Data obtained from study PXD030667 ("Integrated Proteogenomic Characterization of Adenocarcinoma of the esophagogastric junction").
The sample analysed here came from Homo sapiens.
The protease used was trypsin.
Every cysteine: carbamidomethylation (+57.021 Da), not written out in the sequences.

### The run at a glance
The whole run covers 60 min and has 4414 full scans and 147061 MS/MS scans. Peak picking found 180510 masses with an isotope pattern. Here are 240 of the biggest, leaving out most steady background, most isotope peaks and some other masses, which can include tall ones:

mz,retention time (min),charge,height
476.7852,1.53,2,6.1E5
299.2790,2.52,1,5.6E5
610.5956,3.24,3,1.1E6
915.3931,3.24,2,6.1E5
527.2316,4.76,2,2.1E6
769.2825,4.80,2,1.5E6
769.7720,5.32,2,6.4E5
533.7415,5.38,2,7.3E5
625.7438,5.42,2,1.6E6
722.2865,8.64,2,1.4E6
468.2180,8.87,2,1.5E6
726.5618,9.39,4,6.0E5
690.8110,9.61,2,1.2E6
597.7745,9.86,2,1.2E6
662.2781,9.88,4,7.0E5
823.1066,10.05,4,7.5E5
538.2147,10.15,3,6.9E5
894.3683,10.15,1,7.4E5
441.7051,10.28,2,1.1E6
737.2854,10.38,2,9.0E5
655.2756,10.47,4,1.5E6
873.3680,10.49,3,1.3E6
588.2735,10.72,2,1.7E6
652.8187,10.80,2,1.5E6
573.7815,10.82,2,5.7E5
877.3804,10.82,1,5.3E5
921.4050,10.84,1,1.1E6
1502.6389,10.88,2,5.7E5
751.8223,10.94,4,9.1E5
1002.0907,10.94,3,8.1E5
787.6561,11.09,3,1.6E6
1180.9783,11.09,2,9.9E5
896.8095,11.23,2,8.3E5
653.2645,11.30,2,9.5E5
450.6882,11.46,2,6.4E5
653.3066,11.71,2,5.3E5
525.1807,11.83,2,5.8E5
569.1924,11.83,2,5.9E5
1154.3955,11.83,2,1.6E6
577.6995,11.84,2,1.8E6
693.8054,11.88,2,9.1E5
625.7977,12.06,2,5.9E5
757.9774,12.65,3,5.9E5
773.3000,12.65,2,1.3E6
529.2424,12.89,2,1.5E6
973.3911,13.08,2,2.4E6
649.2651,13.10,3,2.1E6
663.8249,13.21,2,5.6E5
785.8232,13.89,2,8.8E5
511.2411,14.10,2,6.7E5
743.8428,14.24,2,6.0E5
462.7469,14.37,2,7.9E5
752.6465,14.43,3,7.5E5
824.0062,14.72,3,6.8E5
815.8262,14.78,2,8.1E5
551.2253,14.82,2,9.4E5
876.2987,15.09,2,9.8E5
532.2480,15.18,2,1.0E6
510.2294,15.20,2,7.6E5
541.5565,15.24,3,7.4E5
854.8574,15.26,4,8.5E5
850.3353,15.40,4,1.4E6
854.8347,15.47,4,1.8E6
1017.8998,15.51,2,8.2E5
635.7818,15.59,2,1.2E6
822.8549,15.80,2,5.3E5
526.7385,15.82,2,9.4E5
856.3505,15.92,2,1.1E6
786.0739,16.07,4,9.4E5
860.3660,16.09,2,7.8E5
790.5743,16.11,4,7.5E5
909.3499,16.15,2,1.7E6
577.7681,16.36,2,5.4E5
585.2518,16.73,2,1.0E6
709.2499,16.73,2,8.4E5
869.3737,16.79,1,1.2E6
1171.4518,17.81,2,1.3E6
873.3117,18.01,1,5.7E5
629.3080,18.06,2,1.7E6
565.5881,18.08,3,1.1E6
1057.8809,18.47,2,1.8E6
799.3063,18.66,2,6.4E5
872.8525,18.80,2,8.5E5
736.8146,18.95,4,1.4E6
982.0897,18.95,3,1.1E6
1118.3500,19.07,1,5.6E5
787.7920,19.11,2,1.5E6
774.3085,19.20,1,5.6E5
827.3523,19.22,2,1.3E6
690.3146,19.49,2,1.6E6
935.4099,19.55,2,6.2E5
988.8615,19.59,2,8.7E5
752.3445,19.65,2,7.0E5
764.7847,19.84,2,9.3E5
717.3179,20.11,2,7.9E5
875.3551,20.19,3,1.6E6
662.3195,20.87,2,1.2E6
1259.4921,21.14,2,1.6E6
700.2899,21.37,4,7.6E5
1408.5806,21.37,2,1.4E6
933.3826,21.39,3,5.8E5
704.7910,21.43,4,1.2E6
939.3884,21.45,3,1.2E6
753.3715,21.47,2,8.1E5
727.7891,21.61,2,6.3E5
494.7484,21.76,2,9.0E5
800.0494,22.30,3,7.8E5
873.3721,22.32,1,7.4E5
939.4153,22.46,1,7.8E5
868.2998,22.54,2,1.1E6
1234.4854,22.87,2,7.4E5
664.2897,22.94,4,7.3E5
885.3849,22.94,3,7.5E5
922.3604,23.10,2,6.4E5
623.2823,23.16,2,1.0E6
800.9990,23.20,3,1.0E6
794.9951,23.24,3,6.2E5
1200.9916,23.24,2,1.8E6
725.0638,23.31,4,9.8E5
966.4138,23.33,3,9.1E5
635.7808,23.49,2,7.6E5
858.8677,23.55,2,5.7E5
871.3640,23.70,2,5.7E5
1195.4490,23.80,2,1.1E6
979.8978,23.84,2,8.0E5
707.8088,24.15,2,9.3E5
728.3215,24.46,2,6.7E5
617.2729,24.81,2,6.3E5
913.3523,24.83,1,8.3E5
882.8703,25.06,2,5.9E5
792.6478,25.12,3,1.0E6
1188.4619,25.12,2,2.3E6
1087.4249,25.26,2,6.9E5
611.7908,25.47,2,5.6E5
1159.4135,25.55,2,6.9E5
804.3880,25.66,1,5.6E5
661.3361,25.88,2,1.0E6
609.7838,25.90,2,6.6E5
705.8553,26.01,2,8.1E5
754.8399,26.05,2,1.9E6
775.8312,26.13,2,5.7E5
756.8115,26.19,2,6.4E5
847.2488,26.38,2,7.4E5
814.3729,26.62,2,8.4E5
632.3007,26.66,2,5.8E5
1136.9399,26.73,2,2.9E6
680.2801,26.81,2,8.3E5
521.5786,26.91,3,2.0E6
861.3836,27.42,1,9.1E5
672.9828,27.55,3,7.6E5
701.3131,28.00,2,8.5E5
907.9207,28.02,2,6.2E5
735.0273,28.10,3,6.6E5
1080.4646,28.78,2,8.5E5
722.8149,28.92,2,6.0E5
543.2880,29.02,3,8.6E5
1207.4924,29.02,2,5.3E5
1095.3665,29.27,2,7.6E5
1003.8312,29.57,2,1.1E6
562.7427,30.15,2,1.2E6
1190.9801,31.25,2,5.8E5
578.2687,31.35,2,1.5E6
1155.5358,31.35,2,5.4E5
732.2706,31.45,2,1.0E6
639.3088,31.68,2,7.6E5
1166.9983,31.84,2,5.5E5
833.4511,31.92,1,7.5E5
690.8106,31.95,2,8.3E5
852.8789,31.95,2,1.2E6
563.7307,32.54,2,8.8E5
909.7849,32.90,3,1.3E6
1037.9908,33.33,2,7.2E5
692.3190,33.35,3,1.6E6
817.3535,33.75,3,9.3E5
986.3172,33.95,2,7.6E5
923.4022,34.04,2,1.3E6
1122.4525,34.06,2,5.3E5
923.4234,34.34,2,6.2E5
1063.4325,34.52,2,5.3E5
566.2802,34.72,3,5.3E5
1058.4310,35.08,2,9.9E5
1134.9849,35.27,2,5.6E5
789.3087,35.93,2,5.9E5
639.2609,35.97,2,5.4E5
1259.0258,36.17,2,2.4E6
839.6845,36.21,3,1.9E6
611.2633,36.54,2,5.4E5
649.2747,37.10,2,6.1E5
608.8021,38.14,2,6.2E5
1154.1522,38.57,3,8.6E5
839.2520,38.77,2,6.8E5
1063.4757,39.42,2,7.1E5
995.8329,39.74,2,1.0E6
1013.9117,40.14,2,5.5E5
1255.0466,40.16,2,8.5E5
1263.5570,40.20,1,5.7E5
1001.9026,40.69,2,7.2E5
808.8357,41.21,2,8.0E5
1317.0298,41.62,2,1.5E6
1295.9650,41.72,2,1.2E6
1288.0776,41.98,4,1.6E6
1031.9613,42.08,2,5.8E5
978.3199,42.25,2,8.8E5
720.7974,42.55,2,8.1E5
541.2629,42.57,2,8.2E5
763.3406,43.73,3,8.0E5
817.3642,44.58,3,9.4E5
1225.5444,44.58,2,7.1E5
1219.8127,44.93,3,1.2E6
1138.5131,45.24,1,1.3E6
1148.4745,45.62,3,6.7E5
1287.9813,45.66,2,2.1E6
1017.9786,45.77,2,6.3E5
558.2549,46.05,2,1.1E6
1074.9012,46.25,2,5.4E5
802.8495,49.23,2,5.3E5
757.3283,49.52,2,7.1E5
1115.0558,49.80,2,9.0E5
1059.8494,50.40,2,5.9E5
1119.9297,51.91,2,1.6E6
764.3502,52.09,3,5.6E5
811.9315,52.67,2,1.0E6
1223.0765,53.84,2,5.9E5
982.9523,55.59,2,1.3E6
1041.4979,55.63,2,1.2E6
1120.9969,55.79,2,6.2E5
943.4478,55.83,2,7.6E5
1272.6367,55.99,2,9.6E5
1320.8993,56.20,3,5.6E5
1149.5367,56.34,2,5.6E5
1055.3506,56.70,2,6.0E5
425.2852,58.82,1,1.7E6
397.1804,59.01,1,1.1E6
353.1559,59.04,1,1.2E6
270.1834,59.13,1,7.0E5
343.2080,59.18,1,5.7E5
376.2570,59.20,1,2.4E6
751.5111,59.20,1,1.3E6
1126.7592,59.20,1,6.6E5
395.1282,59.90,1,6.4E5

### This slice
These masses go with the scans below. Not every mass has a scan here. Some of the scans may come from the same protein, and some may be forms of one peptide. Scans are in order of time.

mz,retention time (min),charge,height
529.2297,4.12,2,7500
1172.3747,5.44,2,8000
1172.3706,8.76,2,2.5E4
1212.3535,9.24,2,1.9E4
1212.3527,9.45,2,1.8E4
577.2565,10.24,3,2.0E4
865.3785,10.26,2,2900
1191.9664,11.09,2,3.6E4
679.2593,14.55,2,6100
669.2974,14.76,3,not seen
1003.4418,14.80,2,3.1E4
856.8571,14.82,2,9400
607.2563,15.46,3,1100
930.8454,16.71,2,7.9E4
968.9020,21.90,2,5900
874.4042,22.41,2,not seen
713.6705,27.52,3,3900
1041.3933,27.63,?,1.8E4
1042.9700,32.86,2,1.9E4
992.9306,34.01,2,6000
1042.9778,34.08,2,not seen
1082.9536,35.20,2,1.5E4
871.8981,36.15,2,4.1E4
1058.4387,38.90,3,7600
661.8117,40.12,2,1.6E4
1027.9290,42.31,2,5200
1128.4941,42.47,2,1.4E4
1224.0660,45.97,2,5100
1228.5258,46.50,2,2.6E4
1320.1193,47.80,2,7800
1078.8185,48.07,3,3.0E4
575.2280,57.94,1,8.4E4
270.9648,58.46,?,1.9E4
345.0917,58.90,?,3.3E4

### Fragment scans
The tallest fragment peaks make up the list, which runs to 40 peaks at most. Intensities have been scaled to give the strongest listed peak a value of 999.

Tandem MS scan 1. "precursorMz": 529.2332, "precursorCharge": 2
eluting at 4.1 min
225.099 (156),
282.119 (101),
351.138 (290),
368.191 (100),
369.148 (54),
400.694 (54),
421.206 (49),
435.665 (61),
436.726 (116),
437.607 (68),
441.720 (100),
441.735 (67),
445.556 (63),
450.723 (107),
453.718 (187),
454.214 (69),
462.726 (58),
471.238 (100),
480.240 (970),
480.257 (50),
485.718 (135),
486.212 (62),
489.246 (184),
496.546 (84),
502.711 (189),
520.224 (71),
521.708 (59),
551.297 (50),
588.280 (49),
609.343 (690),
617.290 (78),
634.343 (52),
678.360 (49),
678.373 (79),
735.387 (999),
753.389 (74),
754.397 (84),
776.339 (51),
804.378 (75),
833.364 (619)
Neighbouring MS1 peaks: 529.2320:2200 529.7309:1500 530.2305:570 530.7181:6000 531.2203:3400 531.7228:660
Potential peptides:
1) SHGS[Phospho]PTHVR [99%]
Protein: Isoform 5 of Regulation of nuclear pre-mRNA domain-containing protein 2 (RPRD2, Q5VT52-5)
Peak identities: b2 (225.10), b3 (282.12), b4-H3PO4 (351.14), y8-H3PO4(2+) (436.73), precursor-H3PO4(2+) (480.24), y8(2+) (485.72), precursor-H2O(2+) (520.22), y5 (609.34), y6-H3PO4 (678.37), y7-H3PO4 (735.39), y6 (776.34), y7 (833.36)

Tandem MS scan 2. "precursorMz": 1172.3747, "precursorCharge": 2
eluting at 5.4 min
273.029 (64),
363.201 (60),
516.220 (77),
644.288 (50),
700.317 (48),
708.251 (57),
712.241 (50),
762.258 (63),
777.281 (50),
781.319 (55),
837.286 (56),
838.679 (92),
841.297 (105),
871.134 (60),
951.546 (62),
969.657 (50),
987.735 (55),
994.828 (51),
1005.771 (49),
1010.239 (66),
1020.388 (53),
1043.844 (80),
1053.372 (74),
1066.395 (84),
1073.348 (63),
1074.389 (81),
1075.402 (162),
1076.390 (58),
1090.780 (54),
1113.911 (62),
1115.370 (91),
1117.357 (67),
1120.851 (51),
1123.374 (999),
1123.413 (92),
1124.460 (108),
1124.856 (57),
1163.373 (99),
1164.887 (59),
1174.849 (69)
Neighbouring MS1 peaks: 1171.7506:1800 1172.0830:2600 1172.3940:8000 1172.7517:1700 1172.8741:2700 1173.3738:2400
Potential peptides:
1) AEGHSDDES[Phospho]DSEGS[Phospho]DSESTSR [15%]
2) AEGHSDDES[Phospho]DSEGSDSES[Phospho]TSR [10%]
3) AEGHSDDES[Phospho]DSEGSDS[Phospho]ESTSR [10%]
4) AEGHSDDESDS[Phospho]EGS[Phospho]DSESTSR [10%]
5) another sequence or form [55%]
Localization is not certain.
Protein: Serine/threonine-protein kinase 26 (STK26, Q9P289), if the peptide is right
Peak identities (best match): y3 (363.20), b7 (712.24), y7 (781.32), b8 (841.30), y18-H3PO4(2+) (994.83), y10-NH3 (1117.36), precursor-H3PO4(2+) (1123.37), precursor-H2O(2+) (1163.37)

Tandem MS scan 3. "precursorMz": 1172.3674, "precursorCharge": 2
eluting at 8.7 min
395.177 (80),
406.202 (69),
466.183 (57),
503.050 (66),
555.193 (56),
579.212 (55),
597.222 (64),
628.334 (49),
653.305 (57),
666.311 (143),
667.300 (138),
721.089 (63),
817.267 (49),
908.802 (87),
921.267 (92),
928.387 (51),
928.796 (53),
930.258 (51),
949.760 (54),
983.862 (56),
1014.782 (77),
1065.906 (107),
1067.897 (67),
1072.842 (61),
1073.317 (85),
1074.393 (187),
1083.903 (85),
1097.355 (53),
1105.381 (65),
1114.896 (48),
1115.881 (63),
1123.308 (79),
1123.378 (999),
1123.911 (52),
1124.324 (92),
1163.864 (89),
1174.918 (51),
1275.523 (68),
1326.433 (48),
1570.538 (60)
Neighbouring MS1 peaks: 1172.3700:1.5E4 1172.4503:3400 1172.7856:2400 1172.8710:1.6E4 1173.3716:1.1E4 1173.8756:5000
Potential peptides:
1) AEGHSDDES[Phospho]DSEGS[Phospho]DSESTSR [15%]
2) AEGHS[Phospho]DDESDSEGS[Phospho]DSESTSR [10%]
3) AEGHSDDES[Phospho]DS[Phospho]EGSDSESTSR [10%]
4) AEGHSDDESDS[Phospho]EGS[Phospho]DSESTSR [10%]
5) another sequence or form [55%]
Localization is not certain.
Protein: Serine/threonine-protein kinase 26 (STK26, Q9P289), if the peptide is right
Peak identities (best match): b6-H2O (579.21), b6 (597.22), y6 (666.31), b10 (1123.31), precursor-H3PO4(2+) (1123.38), precursor-NH3(2+) (1163.86)

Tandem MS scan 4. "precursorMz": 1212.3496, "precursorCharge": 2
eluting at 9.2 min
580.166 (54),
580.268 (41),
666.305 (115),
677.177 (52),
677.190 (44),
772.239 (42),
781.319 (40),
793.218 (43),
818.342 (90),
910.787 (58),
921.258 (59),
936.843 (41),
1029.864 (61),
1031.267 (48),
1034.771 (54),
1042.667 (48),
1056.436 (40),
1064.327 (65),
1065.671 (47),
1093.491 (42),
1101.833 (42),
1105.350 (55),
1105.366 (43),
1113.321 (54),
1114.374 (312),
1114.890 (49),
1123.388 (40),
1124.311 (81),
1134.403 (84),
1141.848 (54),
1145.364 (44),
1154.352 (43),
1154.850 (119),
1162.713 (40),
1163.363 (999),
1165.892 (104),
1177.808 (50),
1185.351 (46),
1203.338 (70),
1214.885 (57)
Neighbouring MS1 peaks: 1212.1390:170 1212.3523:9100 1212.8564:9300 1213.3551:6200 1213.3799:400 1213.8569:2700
Potential peptides:
1) AEGHS[Phospho]DDESDS[Phospho]EGS[Phospho]DSESTSR [20%]
2) AEGHS[Phospho]DDES[Phospho]DSEGS[Phospho]DSESTSR [20%]
3) AEGHS[Phospho]DDES[Phospho]DS[Phospho]EGSDSESTSR [5%]
4) another sequence or form [55%]
Localization is not certain.
Protein: Serine/threonine-protein kinase 26 (STK26, Q9P289), if the peptide is right
Peak identities (best match): y6 (666.31), b6 (677.19), y7 (781.32), b8 (921.26), b18(2+) (1031.27), y10 (1134.40), precursor-H3PO4(2+) (1163.36), precursor-H2O(2+) (1203.34)

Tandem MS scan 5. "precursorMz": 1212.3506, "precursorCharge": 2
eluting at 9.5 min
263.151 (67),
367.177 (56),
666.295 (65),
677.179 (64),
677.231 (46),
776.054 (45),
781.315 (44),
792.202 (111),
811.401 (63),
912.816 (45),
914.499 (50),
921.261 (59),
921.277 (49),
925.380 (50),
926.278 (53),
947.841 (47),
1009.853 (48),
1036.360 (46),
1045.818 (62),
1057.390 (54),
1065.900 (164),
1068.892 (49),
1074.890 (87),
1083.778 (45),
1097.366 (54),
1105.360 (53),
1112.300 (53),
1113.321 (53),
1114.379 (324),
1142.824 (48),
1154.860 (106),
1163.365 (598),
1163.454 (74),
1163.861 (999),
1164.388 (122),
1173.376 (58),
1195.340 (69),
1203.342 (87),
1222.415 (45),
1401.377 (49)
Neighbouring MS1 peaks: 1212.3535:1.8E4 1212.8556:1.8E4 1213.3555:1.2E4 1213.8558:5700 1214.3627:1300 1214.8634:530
Potential peptides:
1) AEGHS[Phospho]DDES[Phospho]DS[Phospho]EGSDSESTSR [30%]
2) another sequence or form [70%]
Protein: Serine/threonine-protein kinase 26 (STK26, Q9P289), if the peptide is right
Peak identities: y6 (666.30), b8 (921.26), y9 (925.38), y19(2+) (1112.30), precursor-H3PO4(2+) (1163.37), precursor-H3PO4(2+)+i (1163.86), precursor-H2O(2+) (1203.34), b12-H3PO4 (1401.38)

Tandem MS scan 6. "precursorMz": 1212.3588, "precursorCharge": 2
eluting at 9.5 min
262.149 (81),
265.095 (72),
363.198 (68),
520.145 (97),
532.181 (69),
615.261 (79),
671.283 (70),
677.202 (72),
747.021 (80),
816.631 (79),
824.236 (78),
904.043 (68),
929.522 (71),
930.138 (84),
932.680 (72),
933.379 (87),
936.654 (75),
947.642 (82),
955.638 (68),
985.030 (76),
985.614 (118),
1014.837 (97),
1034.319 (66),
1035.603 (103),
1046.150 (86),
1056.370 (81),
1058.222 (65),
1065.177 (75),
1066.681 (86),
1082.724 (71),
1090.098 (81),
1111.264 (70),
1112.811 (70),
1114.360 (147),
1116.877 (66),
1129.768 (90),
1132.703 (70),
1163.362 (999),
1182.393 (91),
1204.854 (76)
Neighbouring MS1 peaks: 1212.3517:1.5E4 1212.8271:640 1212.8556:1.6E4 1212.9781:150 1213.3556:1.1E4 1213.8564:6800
Potential peptides: unassigned

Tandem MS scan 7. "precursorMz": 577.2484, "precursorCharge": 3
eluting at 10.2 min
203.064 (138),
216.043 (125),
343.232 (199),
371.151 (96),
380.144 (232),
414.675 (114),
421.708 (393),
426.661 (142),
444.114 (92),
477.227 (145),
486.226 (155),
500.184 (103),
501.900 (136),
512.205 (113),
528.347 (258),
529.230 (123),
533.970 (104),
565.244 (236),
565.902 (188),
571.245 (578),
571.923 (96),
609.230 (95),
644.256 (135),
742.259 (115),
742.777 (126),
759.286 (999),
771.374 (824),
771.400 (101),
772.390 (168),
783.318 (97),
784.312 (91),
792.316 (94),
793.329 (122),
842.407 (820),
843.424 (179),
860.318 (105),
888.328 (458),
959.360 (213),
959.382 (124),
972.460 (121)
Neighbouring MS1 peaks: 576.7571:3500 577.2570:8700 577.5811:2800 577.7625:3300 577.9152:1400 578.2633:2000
Potential peptides:
1) QRDEDDEAY[Phospho]GKPVK [99%]
Protein: Choline transporter-like protein 4 (SLC44A4, Q53GD3)
Peak identities: y3 (343.23), b6(2+) (380.14), y7(2+) (421.71), int. EAY[Phospho] (444.11), y8-H2O(2+) (477.23), y8(2+) (486.23), int. AY[Phospho]GK (500.18), b4-NH3 (512.21), y5 (528.35), b4 (529.23), precursor-H2O(3+) (571.25), b5 (644.26), b6-NH3 (742.26), b12(2+) (742.78), b6 (759.29), y6 (771.37), b13-H2O(2+) (783.32), b13(2+) (792.32), y7 (842.41), b7 (888.33), b8 (959.36)

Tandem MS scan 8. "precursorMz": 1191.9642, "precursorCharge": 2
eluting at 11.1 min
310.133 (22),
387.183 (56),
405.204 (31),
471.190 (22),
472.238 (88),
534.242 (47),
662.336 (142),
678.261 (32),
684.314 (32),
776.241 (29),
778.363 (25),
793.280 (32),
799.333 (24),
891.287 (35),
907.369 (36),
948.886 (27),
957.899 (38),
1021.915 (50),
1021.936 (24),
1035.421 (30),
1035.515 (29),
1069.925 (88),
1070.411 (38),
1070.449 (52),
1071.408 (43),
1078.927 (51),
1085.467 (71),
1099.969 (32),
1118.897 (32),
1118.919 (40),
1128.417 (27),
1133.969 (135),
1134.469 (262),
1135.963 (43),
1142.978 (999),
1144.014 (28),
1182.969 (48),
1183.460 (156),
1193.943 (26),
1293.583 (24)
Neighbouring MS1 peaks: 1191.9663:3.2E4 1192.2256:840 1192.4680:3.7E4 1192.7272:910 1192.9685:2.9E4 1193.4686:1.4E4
Potential peptides:
1) LS[Phospho]GSSEDEEDSGKGEPTAKGS[Phospho]R [10%]
2) LSGSSEDEEDSGKGEPT[Phospho]AKGS[Phospho]R [10%]
3) LSGS[Phospho]SEDEEDSGKGEPTAKGS[Phospho]R [10%]
4) LSGSS[Phospho]EDEEDSGKGEPTAKGS[Phospho]R [10%]
5) another sequence or form [60%]
Localization is not certain.
Protein: HIRA-interacting protein 3 (HIRIP3, Q9BW71), if the peptide is right
Peak identities (best match): y7-H2O (778.36), precursor-H3PO4(2+) (1142.98), precursor-H2O(2+) (1182.97), precursor-NH3(2+) (1183.46)

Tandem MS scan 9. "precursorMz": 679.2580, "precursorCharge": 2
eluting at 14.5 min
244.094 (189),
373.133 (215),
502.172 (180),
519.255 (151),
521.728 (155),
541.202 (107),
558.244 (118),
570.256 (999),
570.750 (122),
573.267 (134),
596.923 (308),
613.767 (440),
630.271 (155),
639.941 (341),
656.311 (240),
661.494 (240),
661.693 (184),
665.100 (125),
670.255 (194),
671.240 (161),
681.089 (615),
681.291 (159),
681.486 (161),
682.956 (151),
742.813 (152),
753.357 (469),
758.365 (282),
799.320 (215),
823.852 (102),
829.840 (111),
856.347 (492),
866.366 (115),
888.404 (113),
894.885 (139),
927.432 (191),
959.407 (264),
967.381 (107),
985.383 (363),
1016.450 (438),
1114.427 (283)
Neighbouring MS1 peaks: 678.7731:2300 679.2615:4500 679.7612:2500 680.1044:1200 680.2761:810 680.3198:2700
Potential peptides:
1) NEEEGNS[Phospho]EEIK [90%]
Protein: CAAX prenyl protease 1 homolog (ZMPSTE24, O75844)
Peak identities: b2 (244.09), b3 (373.13), b4 (502.17), precursor-H3PO4(2+) (630.27), precursor-H2O(2+) (670.26), y7-H3PO4 (758.37), y6 (799.32), y7 (856.35), y8-H2O (967.38), y8 (985.38), y9-H3PO4 (1016.45), y9 (1114.43)

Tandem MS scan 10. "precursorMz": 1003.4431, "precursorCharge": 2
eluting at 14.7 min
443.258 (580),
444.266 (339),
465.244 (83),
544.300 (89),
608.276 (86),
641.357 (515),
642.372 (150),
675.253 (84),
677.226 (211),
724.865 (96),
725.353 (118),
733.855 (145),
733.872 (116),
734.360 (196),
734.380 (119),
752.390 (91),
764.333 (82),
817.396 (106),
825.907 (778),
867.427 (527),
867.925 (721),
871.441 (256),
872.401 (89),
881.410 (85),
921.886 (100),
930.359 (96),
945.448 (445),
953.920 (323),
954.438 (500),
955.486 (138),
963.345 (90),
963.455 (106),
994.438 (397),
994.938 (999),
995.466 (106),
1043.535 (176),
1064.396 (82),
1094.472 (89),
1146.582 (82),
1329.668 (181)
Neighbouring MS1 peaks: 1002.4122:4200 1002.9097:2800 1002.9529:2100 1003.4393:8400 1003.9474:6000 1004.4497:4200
Potential peptides:
1) SST[Phospho]PSHGQTTATEPTPAQK [70%]
2) S[Phospho]STPSHGQTTATEPTPAQK [15%]
3) SS[Phospho]TPSHGQTTATEPTPAQK [10%]
Localization is not certain.
Protein: B-cell CLL/lymphoma 9 protein (BCL9, O00512)
Peak identities (best match): y4 (443.26), y5 (544.30), int. PSHGQT (608.28), y6 (641.36), b6 (677.23), y14-H2O(2+) (724.87), y14-NH3(2+) (725.35), y14(2+) (733.87), y14(2+)+i (734.38), y7-H2O (752.39), b8-H3PO4 (764.33), y16-NH3(2+) (817.40), y16(2+) (825.91), y17-H3PO4(2+) (867.43), y17-H3PO4(2+)+i (867.93), y8 (871.44), b18-H3PO4(2+) (881.41), b18-NH3(2+) (921.89), precursor-H3PO4(2+) (954.44), b9 (963.35), precursor-H2O(2+) (994.44), precursor-NH3(2+) (994.94), y10 (1043.54), b10 (1064.40), y13 (1329.67)

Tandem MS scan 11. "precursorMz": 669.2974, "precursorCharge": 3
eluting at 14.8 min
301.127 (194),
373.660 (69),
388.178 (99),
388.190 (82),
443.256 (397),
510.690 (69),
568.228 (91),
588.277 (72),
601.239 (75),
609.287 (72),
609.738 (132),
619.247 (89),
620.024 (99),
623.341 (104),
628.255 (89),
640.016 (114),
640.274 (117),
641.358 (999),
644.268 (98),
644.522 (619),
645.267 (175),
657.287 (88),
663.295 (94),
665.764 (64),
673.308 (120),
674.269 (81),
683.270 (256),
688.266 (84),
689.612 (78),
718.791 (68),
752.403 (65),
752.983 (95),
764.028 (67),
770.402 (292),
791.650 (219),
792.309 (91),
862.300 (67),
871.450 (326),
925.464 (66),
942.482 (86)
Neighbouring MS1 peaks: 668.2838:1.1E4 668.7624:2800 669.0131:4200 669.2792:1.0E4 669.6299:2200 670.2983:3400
Potential peptides:
1) SST[Phospho]PSHGQTTATEPTPAQK [30%]
2) SSTPS[Phospho]HGQTTATEPTPAQK [20%]
3) SS[Phospho]TPSHGQTTATEPTPAQK [20%]
4) S[Phospho]STPSHGQTTATEPTPAQK [15%]
5) another sequence or form [15%]
Localization is not certain.
Protein: B-cell CLL/lymphoma 9 protein (BCL9, O00512)
Peak identities (best match): int. GQTT (388.18), y4 (443.26), b11(2+) (568.23), b12-H2O(2+) (609.74), y6-H2O (623.34), y6 (641.36), precursor-H2O(3+) (663.30), b13-H2O(2+) (674.27), b13(2+) (683.27), y7-H2O (752.40), y7 (770.40), b8 (862.30), y8 (871.45), y9-NH3 (925.46), y9 (942.48)

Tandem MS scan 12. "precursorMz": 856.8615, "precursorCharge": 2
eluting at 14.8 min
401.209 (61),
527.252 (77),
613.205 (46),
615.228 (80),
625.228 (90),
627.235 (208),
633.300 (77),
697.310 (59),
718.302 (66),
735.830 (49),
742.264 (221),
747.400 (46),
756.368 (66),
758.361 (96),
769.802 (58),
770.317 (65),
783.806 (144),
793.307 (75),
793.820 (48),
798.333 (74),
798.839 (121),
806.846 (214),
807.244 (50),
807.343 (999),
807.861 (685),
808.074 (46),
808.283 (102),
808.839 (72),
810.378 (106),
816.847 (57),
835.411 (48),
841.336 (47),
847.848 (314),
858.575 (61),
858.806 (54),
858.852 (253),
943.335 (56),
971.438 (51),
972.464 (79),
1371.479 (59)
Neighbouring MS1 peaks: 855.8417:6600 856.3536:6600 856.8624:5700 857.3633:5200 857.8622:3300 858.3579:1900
Compared with scan 7, the neutral mass is about 17.01 Da lighter. Moved by the same mass, divided by the ion's charge: scan 7's b5 to 627.24, b6 to 742.26, b13(2+) to 783.81.
Potential peptides:
1) [Gln->pyro-Glu]-QRDEDDEAY[Phospho]GKPVK [60%]
2) another sequence or form [40%]
Protein: Choline transporter-like protein 4 (SLC44A4, Q53GD3), if the peptide is right
Peak identities: b5 (627.24), b6 (742.26), b13(2+) (783.81), precursor-H3PO4(2+) (807.86), precursor-H2O(2+) (847.85)

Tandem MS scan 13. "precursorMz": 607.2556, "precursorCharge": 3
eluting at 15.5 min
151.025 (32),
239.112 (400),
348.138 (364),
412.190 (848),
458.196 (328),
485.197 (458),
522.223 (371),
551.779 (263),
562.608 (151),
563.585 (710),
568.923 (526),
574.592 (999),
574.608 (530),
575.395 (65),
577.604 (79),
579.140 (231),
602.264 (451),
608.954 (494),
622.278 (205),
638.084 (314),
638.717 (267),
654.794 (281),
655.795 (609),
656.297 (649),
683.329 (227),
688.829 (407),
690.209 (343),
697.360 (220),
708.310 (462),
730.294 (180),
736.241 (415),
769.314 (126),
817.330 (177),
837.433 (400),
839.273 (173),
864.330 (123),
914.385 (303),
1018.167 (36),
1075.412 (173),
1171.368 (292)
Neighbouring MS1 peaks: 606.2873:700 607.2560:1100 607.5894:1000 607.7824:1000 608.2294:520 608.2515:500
Potential peptides:
1) RGES[Phospho]PGLHHFHHVDD [90%]
Protein: Isoform 5 of Regulation of nuclear pre-mRNA domain-containing protein 2 (RPRD2, Q5VT52-5)
Peak identities: y3 (348.14), b4-H3PO4 (412.19), y4 (485.20), y8(2+) (522.22), precursor-H3PO4(3+) (574.59), y11(2+) (655.80), y11(2+)+i (656.30), y12-H2O(2+) (730.29), y6 (769.31), b8 (914.39)

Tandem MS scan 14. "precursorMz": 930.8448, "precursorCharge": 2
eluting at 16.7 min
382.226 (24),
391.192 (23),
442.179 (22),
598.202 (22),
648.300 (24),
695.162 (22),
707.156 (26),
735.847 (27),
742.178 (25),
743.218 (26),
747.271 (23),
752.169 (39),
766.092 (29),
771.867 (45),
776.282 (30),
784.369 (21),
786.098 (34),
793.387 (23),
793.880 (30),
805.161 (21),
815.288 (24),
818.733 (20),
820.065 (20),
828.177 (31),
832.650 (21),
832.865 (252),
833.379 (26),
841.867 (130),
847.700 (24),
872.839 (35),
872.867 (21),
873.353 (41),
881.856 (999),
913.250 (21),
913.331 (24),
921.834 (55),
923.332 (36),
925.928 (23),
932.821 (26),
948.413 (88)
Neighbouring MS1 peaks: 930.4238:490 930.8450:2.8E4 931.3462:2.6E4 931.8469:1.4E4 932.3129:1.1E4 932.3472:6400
Potential peptides:
1) CQTSASLEAS[Phospho]QLTMSS[Phospho] [15%]
2) CQTSASLEAS[Phospho]QLTMS[Phospho]S [15%]
3) CQTSASLEAS[Phospho]QLT[Phospho]MSS [5%]
4) another sequence or form [65%]
Localization is not certain.
Protein: Isoform 3 of Probable RNA/DNA demethylase ALKBH6 (ALKBH6, Q3KRA9-3), if the peptide is right
Peak identities (best match): y6-H3PO4 (648.30), y7-H3PO4 (815.29), precursor-H3PO4(2+) (881.86), precursor-H2O(2+) (921.83), b9 (948.41)

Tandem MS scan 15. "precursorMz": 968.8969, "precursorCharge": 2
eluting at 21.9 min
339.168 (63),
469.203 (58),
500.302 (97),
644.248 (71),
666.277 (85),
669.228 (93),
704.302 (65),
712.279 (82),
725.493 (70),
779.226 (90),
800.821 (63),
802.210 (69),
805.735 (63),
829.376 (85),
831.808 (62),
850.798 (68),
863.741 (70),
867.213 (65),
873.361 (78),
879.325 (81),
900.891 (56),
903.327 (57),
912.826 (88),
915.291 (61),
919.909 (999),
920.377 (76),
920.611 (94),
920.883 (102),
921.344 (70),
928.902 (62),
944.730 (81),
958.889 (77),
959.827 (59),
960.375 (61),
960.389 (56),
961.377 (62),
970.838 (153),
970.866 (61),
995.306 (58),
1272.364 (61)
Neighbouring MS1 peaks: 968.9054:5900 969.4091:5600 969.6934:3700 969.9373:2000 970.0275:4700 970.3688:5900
Potential peptides:
1) [Gln->pyro-Glu]-QAREES[Phospho]EESEAEPVQR [30%]
2) [Gln->pyro-Glu]-QAREESEES[Phospho]EAEPVQR [30%]
3) another sequence or form [40%]
Localization is not certain.
Protein: HIRA-interacting protein 3 (HIRIP3, Q9BW71), if the peptide is right
Peak identities (best match): b6-H3PO4 (666.28), precursor-H3PO4(2+) (919.91), precursor-NH3(2+) (960.39)

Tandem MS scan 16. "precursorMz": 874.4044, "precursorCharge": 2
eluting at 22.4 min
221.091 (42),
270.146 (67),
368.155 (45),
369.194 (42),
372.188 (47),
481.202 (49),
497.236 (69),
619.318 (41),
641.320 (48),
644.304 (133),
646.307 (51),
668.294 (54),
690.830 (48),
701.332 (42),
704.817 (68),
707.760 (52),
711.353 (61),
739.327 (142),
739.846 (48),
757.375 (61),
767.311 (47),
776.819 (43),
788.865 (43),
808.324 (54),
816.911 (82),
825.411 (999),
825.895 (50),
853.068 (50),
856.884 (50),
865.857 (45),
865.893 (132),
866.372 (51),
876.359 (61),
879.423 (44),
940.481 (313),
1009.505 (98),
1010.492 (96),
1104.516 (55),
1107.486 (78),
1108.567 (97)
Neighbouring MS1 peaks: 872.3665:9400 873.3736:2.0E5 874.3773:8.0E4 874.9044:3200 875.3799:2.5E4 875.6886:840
Potential peptides:
1) NGVAAEVS[Phospho]PAKEENPR [90%]
Protein: HIRA-interacting protein 3 (HIRIP3, Q9BW71)
Peak identities: y3-NH3 (369.19), y11-H3PO4(2+) (619.32), b7 (641.32), y5 (644.30), y11(2+) (668.29), y13(2+) (739.33), y14(2+) (788.87), b8 (808.32), precursor-H3PO4(2+) (825.41), precursor-NH3(2+) (865.89), y8 (940.48), y9-H3PO4 (1009.51), b11 (1104.52), y9 (1107.49), y10-H3PO4 (1108.57)

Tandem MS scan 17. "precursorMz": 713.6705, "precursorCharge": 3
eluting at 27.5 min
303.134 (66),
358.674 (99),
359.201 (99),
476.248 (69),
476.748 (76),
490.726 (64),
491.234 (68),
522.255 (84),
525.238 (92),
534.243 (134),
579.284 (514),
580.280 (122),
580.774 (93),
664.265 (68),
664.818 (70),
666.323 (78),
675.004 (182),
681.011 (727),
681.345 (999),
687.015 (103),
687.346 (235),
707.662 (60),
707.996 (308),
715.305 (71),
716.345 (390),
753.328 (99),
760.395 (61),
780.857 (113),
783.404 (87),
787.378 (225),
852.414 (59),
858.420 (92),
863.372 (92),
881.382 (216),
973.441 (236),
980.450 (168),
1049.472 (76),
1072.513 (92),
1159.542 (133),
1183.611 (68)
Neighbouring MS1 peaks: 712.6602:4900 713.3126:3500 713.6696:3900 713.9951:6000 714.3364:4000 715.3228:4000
Potential peptides:
1) RIS[Phospho]QTSQVSVDAAHGYSPR [65%]
2) RISQT[Phospho]SQVSVDAAHGYSPR [20%]
3) RISQTS[Phospho]QVSVDAAHGYSPR [10%]
Localization is not certain.
Protein: Ryanodine receptor 2 (RYR2, Q92736)
Peak identities (best match): y6(2+) (358.67), y3 (359.20), b8(2+) (490.73), b9-H2O(2+) (525.24), b9(2+) (534.24), y5 (579.28), y11(2+) (580.28), precursor-H3PO4(3+) (681.01), precursor-H3PO4(3+)+i (681.35), precursor-H2O(3+) (707.66), precursor-NH3(3+) (708.00), y6 (716.35), b6 (753.33), b14(2+) (780.86), b7-H3PO4 (783.40), y7 (787.38), y8 (858.42), b7-H2O (863.37), b7 (881.38), y9 (973.44), b8 (980.45), b9-H2O (1049.47), y10 (1072.51), y11 (1159.54), b11-H3PO4 (1183.61)

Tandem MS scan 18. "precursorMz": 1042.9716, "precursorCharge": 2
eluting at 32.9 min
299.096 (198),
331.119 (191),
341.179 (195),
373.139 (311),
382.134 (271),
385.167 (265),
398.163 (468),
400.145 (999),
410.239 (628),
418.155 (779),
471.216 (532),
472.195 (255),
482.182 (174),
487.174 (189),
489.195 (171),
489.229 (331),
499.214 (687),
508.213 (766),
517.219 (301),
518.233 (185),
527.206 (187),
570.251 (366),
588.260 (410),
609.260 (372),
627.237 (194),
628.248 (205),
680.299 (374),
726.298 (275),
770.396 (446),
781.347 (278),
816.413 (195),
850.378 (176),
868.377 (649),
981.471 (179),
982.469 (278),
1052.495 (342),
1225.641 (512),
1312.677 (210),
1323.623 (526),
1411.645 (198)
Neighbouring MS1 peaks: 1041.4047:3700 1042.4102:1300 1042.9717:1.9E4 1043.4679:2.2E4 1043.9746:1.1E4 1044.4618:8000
Potential peptides:
1) TDNSVASSPSSAISTATPS[Phospho]PK [99%]
Protein: Lysine-specific demethylase 6A (KDM6A, O15550)
Peak identities: b3 (331.12), b4-H2O (400.15), y4-H3PO4 (410.24), b4 (418.16), a5 (489.23), b5-H2O (499.21), y4 (508.21), b5 (517.22), y10-NH3(2+) (518.23), b6-H2O (570.25), b6 (588.26), y5 (609.26), y6 (680.30), y8-H3PO4 (770.40), y7 (781.35), y8-H2O (850.38), y8 (868.38), y9 (981.47), y10 (1052.50), y13-H3PO4 (1225.64), y14-H3PO4 (1312.68), y13 (1323.62)

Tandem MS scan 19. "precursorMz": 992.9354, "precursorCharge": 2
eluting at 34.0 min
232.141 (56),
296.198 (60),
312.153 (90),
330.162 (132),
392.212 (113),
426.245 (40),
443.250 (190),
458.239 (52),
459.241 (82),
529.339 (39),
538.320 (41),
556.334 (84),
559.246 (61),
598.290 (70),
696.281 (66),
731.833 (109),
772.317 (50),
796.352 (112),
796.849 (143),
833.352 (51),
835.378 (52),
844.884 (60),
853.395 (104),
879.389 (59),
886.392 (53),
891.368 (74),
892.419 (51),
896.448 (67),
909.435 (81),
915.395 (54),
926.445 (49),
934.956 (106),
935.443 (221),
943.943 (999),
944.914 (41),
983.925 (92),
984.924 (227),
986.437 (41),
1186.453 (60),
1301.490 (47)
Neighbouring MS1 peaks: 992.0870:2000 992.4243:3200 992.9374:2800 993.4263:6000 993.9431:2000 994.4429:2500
Potential peptides:
1) ESLLLQDSDCKAS[Phospho]PEGR [95%]
Protein: ETS domain-containing protein Elk-3 (ELK3, P41970)
Peak identities: y2 (232.14), b3-H2O (312.15), b3 (330.16), b4 (443.25), y4 (458.24), b5-H2O (538.32), b5 (556.33), y6-H3PO4 (598.29), y6 (696.28), precursor-H3PO4(2+) (943.94), precursor-H2O(2+) (983.93), y10 (1186.45), y11 (1301.49)

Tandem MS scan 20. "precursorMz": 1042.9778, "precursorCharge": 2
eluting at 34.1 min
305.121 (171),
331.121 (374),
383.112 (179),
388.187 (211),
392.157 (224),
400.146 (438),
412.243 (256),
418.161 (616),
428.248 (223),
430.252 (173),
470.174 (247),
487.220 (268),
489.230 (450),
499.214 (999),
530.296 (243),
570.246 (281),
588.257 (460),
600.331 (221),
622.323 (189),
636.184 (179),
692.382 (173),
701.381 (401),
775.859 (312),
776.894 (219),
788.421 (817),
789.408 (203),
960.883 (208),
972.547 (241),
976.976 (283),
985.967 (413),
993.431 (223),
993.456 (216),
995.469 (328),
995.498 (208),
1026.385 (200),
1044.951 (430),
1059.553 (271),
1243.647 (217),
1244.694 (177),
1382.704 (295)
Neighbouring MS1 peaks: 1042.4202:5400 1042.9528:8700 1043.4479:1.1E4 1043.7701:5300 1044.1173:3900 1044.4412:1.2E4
The same precursor as scan 18. A modification may sit on another residue here, which would move the fragments between the two sites. Recurring here: scan 18's b3, b4 and b6.
Potential peptides:
1) TDNSVASS[Phospho]PSSAISTATPSPK [65%]
2) TDNSVAS[Phospho]SPSSAISTATPSPK [30%]
Localization is not certain.
Protein: Lysine-specific demethylase 6A (KDM6A, O15550)
Peak identities (best match): b3 (331.12), b4-H2O (400.15), b4 (418.16), y4 (428.25), b5-H2O (499.21), y11(2+) (530.30), b6-H2O (570.25), b6 (588.26), y6 (600.33), y13(2+) (622.32), y7 (701.38), y16-H2O(2+) (775.86), y8 (788.42), y10 (972.55), b10 (1026.39), y11 (1059.55), y13 (1243.65)

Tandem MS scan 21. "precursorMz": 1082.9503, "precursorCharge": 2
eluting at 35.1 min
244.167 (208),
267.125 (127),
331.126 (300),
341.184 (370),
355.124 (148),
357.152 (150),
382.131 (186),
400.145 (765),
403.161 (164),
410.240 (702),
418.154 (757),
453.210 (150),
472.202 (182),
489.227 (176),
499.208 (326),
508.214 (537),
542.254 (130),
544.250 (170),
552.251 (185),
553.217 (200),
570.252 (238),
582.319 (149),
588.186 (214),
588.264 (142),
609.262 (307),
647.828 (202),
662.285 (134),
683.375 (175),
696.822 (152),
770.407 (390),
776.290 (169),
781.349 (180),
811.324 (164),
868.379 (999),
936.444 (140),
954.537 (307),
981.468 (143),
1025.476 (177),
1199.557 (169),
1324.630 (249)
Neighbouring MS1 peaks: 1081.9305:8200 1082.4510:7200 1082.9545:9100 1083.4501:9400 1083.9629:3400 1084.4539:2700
Compared with scan 18, this peptide measures about 79.96 Da heavier. The peaks in common include that scan's b3, b4, b6, y4, y5, y7, y8 and y9.
Potential peptides:
1) TDNSVASS[Phospho]PSSAISTATPS[Phospho]PK [85%]
2) TDNSVAS[Phospho]SPSSAISTATPS[Phospho]PK [5%]
3) TDNSVASSPS[Phospho]SAISTATPS[Phospho]PK [5%]
Localization is not certain.
Protein: Lysine-specific demethylase 6A (KDM6A, O15550)
Peak identities (best match): y2 (244.17), b3 (331.13), b4-H2O (400.15), y4-H3PO4 (410.24), b4 (418.15), b5-H2O (499.21), y4 (508.21), b6-H2O (570.25), y6-H3PO4 (582.32), b6 (588.26), y5 (609.26), y6-H2O (662.29), y7-H3PO4 (683.38), y14-H3PO4(2+) (696.82), y8-H3PO4 (770.41), y7 (781.35), y8 (868.38), y10-H3PO4 (954.54), y9 (981.47), b13-H3PO4 (1199.56)

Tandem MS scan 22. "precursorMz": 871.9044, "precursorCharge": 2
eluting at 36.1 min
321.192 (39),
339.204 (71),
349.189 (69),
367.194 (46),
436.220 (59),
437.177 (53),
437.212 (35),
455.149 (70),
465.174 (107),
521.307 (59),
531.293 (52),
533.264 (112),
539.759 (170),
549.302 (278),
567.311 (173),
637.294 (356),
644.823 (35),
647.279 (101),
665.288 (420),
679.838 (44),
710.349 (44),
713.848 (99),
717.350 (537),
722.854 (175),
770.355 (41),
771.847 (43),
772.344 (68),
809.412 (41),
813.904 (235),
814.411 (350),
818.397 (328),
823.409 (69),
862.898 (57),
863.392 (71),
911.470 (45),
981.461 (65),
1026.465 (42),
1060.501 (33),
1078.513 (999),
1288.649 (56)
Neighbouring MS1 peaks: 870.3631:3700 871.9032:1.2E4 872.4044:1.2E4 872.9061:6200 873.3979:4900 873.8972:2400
Potential peptides: unassigned

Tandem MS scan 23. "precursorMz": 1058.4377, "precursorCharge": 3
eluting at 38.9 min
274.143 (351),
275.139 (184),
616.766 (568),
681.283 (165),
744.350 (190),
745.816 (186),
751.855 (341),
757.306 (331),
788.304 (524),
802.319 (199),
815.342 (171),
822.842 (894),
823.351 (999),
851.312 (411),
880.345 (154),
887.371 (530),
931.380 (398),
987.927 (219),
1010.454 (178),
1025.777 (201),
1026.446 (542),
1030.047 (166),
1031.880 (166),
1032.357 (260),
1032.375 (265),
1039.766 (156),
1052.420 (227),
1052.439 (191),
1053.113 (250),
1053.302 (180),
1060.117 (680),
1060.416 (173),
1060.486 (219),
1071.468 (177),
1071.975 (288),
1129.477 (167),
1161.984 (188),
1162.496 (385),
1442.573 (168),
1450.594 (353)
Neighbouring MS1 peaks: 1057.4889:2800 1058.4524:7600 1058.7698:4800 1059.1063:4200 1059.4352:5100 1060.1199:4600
Potential peptides:
1) DGGSEDQVEDPALSEPGEEPQRPS[Phospho]PSEPGT [70%]
2) DGGSEDQVEDPALSEPGEEPQRPSPS[Phospho]EPGT [20%]
Localization is not certain.
Protein: Protein phosphatase 1 regulatory subunit 1B (PPP1R1B, Q9UD71)
Peak identities (best match): y3 (274.14), y11(2+) (616.77), y12(2+) (681.28), y13(2+) (745.82), b8 (788.30), y15(2+) (822.84), y15(2+)+i (823.35), y8 (851.31), y16(2+) (887.37), precursor-H3PO4(3+) (1025.78), b10 (1032.38), precursor-H2O(3+) (1052.44), y20(2+) (1071.47), y20(2+)+i (1071.98), b22(2+) (1161.98), b22(2+)+i (1162.50), b27(2+) (1450.59)

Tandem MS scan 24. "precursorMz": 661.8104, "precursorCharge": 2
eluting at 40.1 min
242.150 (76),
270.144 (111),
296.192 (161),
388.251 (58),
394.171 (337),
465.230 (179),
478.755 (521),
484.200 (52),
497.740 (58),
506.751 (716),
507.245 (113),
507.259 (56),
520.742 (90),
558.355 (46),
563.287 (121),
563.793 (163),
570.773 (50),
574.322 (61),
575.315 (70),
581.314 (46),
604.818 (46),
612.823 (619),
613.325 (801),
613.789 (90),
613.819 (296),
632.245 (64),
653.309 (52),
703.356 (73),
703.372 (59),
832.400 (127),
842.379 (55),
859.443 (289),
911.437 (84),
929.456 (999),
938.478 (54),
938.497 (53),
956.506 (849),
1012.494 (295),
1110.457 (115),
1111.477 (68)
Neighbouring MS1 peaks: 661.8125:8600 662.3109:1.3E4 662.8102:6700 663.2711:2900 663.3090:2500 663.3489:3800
Potential peptides:
1) VLT[Phospho]PEEQLADK [99%]
Protein: Eukaryotic translation initiation factor 3 subunit J (EIF3J, O75822)
Peak identities: int. QL (242.15), b3-H3PO4 (296.19), b3 (394.17), y8(2+) (465.23), int. PEEQ (484.20), y9-H3PO4(2+) (506.75), y10-H3PO4(2+) (563.29), y10-H3PO4(2+)+i (563.79), y5 (574.32), precursor-H3PO4(2+) (612.82), precursor-H3PO4(2+)+i (613.33), precursor-NH3(2+) (653.31), y6 (703.36), y7 (832.40), y8-H2O (911.44), y8 (929.46), y9-H3PO4 (1012.49), y9 (1110.46)

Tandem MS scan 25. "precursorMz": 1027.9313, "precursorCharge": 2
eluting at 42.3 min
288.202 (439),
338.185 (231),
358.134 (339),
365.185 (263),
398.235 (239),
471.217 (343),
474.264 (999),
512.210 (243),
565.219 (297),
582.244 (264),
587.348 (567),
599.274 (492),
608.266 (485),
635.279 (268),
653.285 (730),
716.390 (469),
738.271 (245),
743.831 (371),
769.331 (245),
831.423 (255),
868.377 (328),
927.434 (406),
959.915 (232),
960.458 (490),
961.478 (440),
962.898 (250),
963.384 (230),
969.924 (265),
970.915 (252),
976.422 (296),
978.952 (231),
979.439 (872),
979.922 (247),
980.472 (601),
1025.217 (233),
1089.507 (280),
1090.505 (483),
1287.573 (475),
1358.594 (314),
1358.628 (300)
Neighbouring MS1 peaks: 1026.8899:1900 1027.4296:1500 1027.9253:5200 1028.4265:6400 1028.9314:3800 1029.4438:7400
Potential peptides:
1) LNENQAS[Phospho]EEEDELGELR [99%]
Protein: Protein phosphatase 1 regulatory subunit 1B (PPP1R1B, Q9UD71)
Peak identities: y2 (288.20), int. NEN (358.13), b4 (471.22), y4 (474.26), b5-NH3 (582.24), y5 (587.35), b5 (599.27), b6-NH3 (653.29), y6 (716.39), y13-H3PO4(2+) (743.83), y7 (831.42), b8-H3PO4 (868.38), y8 (960.46), y9 (1089.51), y11-H3PO4 (1287.57), y12-H3PO4 (1358.59)

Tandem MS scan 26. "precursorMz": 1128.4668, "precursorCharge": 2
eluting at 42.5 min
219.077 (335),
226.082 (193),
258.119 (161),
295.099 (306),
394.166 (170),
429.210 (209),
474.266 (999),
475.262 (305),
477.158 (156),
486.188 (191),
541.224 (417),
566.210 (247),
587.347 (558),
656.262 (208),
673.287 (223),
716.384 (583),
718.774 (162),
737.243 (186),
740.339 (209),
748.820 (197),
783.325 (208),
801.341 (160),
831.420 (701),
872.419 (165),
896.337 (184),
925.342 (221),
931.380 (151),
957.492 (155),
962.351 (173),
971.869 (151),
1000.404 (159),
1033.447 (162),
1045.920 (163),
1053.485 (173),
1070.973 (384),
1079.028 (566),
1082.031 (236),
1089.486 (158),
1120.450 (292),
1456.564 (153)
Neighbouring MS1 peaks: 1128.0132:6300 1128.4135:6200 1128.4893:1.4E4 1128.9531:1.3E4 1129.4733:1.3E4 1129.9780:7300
Against scan 25, the neutral mass is about 201.07 Da heavier. Shared peaks include that scan's y4, y5, y6, y7 and y9.
Potential peptides:
1) SNLNENQAS[Phospho]EEEDELGELR [90%]
Protein: Protein phosphatase 1 regulatory subunit 1B (PPP1R1B, Q9UD71)
Peak identities: b4 (429.21), y4 (474.27), int. NENQ (486.19), b5-NH3 (541.22), y5 (587.35), y6 (716.38), b7-NH3 (783.33), y7 (831.42), y9 (1089.49), y12 (1456.56)

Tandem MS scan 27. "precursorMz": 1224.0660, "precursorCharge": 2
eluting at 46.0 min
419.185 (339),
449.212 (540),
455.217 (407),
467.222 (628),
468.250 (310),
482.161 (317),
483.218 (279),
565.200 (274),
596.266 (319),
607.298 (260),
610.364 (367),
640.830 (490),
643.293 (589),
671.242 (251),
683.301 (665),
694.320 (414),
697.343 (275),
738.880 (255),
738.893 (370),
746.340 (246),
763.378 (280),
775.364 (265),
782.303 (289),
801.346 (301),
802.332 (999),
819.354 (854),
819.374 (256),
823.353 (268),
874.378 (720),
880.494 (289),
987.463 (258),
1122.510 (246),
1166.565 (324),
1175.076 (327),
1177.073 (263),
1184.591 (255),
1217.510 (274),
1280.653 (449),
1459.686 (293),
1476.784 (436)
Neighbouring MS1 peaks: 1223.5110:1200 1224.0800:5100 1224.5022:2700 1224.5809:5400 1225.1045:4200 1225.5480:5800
Potential peptides:
1) S[Phospho]VNTTECVPVPSSEHVAEIVGR [55%]
2) another sequence or form [45%]
Protein: RNA-binding E3 ubiquitin-protein ligase MEX3C (MEX3C, Q5U5Q3), if the peptide is right
Peak identities: b4 (482.16), b5-H2O (565.20), y12(2+) (640.83), y14(2+) (738.89), y8 (880.49), precursor-H3PO4(2+) (1175.08), y12 (1280.65), y14 (1476.78)

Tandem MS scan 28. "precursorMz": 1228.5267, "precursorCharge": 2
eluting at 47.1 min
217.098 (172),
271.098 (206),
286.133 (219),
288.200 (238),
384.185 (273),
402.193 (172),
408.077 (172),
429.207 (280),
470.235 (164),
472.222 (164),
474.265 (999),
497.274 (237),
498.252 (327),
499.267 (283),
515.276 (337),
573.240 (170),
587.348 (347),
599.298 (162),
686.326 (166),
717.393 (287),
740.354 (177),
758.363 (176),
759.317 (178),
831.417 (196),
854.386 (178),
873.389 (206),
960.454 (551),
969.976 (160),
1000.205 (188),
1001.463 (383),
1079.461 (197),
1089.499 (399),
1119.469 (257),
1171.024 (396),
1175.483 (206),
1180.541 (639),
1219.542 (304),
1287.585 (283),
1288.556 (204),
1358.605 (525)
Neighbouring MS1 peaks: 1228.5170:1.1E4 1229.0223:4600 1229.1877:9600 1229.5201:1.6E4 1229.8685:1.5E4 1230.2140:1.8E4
Relative to scan 26, this peptide measures about 200.12 Da heavier. The peaks in common include scan 26's y4, y5, y7 and y9.
Potential peptides:
1) SISNLNENQAS[Phospho]EEEDELGELR [99%]
Protein: Protein phosphatase 1 regulatory subunit 1B (PPP1R1B, Q9UD71)
Peak identities: y2 (288.20), b4-H2O (384.19), b4 (402.19), int. SNLN (429.21), y4 (474.27), b5-H2O (497.27), b5-NH3 (498.25), b5 (515.28), y5 (587.35), b7-H2O (740.35), b7 (758.36), y7 (831.42), b8-H2O (854.39), y8 (960.45), y19-H3PO4(2+) (1079.46), y9 (1089.50), y19-H2O(2+) (1119.47), y12-H3PO4 (1358.61)

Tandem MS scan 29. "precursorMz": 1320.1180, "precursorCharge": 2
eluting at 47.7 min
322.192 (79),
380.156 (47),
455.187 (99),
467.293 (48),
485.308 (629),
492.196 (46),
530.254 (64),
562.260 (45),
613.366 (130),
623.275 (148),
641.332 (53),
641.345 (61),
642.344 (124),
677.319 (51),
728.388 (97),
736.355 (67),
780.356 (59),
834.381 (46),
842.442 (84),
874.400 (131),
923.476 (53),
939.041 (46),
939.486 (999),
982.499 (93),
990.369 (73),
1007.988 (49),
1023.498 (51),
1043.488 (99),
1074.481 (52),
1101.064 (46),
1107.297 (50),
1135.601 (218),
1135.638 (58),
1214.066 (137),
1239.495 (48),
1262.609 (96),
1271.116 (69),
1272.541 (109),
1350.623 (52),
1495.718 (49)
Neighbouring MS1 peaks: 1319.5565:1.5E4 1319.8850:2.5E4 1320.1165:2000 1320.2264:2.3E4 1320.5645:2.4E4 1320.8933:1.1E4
Potential peptides:
1) GDLGPASPSQELGS[Phospho]QPVPGGDGAPALGK [30%]
2) GDLGPAS[Phospho]PSQELGSQPVPGGDGAPALGK [20%]
3) GDLGPASPS[Phospho]QELGSQPVPGGDGAPALGK [5%]
4) another sequence or form [45%]
Localization is not certain.
Protein: Taperin (TPRN, Q4KMQ1), if the peptide is right
Peak identities (best match): int. PGGDGA (455.19), y5 (485.31), y7 (613.37), b8-H2O (677.32), y8 (728.39), y10 (842.44), y11 (939.49), y13 (1135.60), precursor-H3PO4(2+) (1271.12)

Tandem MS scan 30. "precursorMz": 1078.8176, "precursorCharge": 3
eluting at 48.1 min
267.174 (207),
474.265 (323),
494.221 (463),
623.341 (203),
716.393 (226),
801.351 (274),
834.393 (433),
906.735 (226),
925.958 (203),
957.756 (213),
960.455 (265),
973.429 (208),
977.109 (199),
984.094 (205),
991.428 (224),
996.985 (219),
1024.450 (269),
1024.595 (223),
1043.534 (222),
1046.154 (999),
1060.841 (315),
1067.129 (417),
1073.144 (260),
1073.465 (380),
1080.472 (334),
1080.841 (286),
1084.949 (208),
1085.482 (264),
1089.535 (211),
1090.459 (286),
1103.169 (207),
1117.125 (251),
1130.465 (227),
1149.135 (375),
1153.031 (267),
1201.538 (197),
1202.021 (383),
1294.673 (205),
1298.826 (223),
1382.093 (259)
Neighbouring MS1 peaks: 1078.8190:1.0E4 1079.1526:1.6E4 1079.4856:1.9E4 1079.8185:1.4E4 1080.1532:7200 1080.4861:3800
Potential peptides:
1) IAESHLQSISNLNENQAS[Phospho]EEEDELGELR [35%]
2) IAES[Phospho]HLQSISNLNENQASEEEDELGELR [15%]
3) IAESHLQS[Phospho]ISNLNENQASEEEDELGELR [5%]
4) another sequence or form [45%]
Localization is not certain.
Protein: Protein phosphatase 1 regulatory subunit 1B (PPP1R1B, Q9UD71), if the peptide is right
Peak identities (best match): y4 (474.27), y6 (716.39), y8 (960.46), precursor-H3PO4(3+) (1046.15), precursor-NH3(3+) (1073.14), b19(2+) (1073.47), y18(2+) (1084.95), y10-NH3 (1201.54)

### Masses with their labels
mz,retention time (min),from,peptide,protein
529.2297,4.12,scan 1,SHGS[Phospho]PTHVR,RPRD2
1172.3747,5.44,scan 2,AEGHSDDES[Phospho]DSEGS[Phospho]DSESTSR (only a guess),"STK26, if the peptide is right"
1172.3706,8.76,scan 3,AEGHSDDES[Phospho]DSEGS[Phospho]DSESTSR (only a guess),"STK26, if the peptide is right"
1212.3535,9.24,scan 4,AEGHS[Phospho]DDESDS[Phospho]EGS[Phospho]DSESTSR (only a guess),"STK26, if the peptide is right"
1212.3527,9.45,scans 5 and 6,AEGHS[Phospho]DDES[Phospho]DS[Phospho]EGSDSESTSR (only a guess),"STK26, if the peptide is right"
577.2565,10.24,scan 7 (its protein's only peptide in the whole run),QRDEDDEAY[Phospho]GKPVK,SLC44A4 (rests on one peptide)
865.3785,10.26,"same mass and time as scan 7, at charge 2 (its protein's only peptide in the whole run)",QRDEDDEAY[Phospho]GKPVK,SLC44A4 (rests on one peptide)
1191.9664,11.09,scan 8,LS[Phospho]GSSEDEEDSGKGEPTAKGS[Phospho]R (only a guess),"HIRIP3, if the peptide is right"
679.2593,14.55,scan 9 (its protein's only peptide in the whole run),NEEEGNS[Phospho]EEIK,ZMPSTE24 (rests on one peptide)
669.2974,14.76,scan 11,SST[Phospho]PSHGQTTATEPTPAQK (site uncertain),BCL9
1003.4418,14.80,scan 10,SST[Phospho]PSHGQTTATEPTPAQK (site uncertain),BCL9
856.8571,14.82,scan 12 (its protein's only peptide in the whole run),[Gln->pyro-Glu]-QRDEDDEAY[Phospho]GKPVK (uncertain),"SLC44A4, if the peptide is right (rests on one peptide)"
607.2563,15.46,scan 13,RGES[Phospho]PGLHHFHHVDD,RPRD2
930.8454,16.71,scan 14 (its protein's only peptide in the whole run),CQTSASLEAS[Phospho]QLTMSS[Phospho] (only a guess),"ALKBH6, if the peptide is right (rests on one peptide)"
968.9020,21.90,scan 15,[Gln->pyro-Glu]-QAREES[Phospho]EESEAEPVQR (only a guess),"HIRIP3, if the peptide is right"
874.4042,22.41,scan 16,NGVAAEVS[Phospho]PAKEENPR,HIRIP3
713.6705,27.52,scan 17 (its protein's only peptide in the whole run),RIS[Phospho]QTSQVSVDAAHGYSPR (site uncertain),RYR2 (rests on one peptide)
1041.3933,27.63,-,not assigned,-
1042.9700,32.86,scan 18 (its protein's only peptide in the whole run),TDNSVASSPSSAISTATPS[Phospho]PK,KDM6A (rests on one peptide)
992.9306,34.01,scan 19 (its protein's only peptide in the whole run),ESLLLQDSDCKAS[Phospho]PEGR,ELK3 (rests on one peptide)
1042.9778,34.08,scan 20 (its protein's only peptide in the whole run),TDNSVASS[Phospho]PSSAISTATPSPK (site uncertain),KDM6A (rests on one peptide)
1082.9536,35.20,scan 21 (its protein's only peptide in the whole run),TDNSVASS[Phospho]PSSAISTATPS[Phospho]PK (site uncertain),KDM6A (rests on one peptide)
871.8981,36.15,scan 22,not assigned,-
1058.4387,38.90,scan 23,DGGSEDQVEDPALSEPGEEPQRPS[Phospho]PSEPGT (site uncertain),PPP1R1B
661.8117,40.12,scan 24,VLT[Phospho]PEEQLADK,EIF3J
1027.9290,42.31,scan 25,LNENQAS[Phospho]EEEDELGELR,PPP1R1B
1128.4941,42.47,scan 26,SNLNENQAS[Phospho]EEEDELGELR,PPP1R1B
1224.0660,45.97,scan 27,S[Phospho]VNTTECVPVPSSEHVAEIVGR (uncertain),"MEX3C, if the peptide is right"
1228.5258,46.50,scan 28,SISNLNENQAS[Phospho]EEEDELGELR,PPP1R1B
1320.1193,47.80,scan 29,GDLGPASPSQELGS[Phospho]QPVPGGDGAPALGK (only a guess),"TPRN, if the peptide is right"
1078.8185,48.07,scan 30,IAESHLQSISNLNENQAS[Phospho]EEEDELGELR (only a guess),"PPP1R1B, if the peptide is right"
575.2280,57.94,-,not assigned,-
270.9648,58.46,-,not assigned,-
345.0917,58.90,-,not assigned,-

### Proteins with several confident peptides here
- Scans 1 and 13: 2 peptides of Isoform 5 of Regulation of nuclear pre-mRNA domain-containing protein 2 (RPRD2, Q5VT52-5). These scans cover residues 911-934 of its 934 residues.
- Scans 23, 25, 26 and 28: 4 peptides of Protein phosphatase 1 regulatory subunit 1B (PPP1R1B, Q9UD71). These scans cover residues 92-112 and 175-204 of its 204 residues. Scan 30 may belong here too.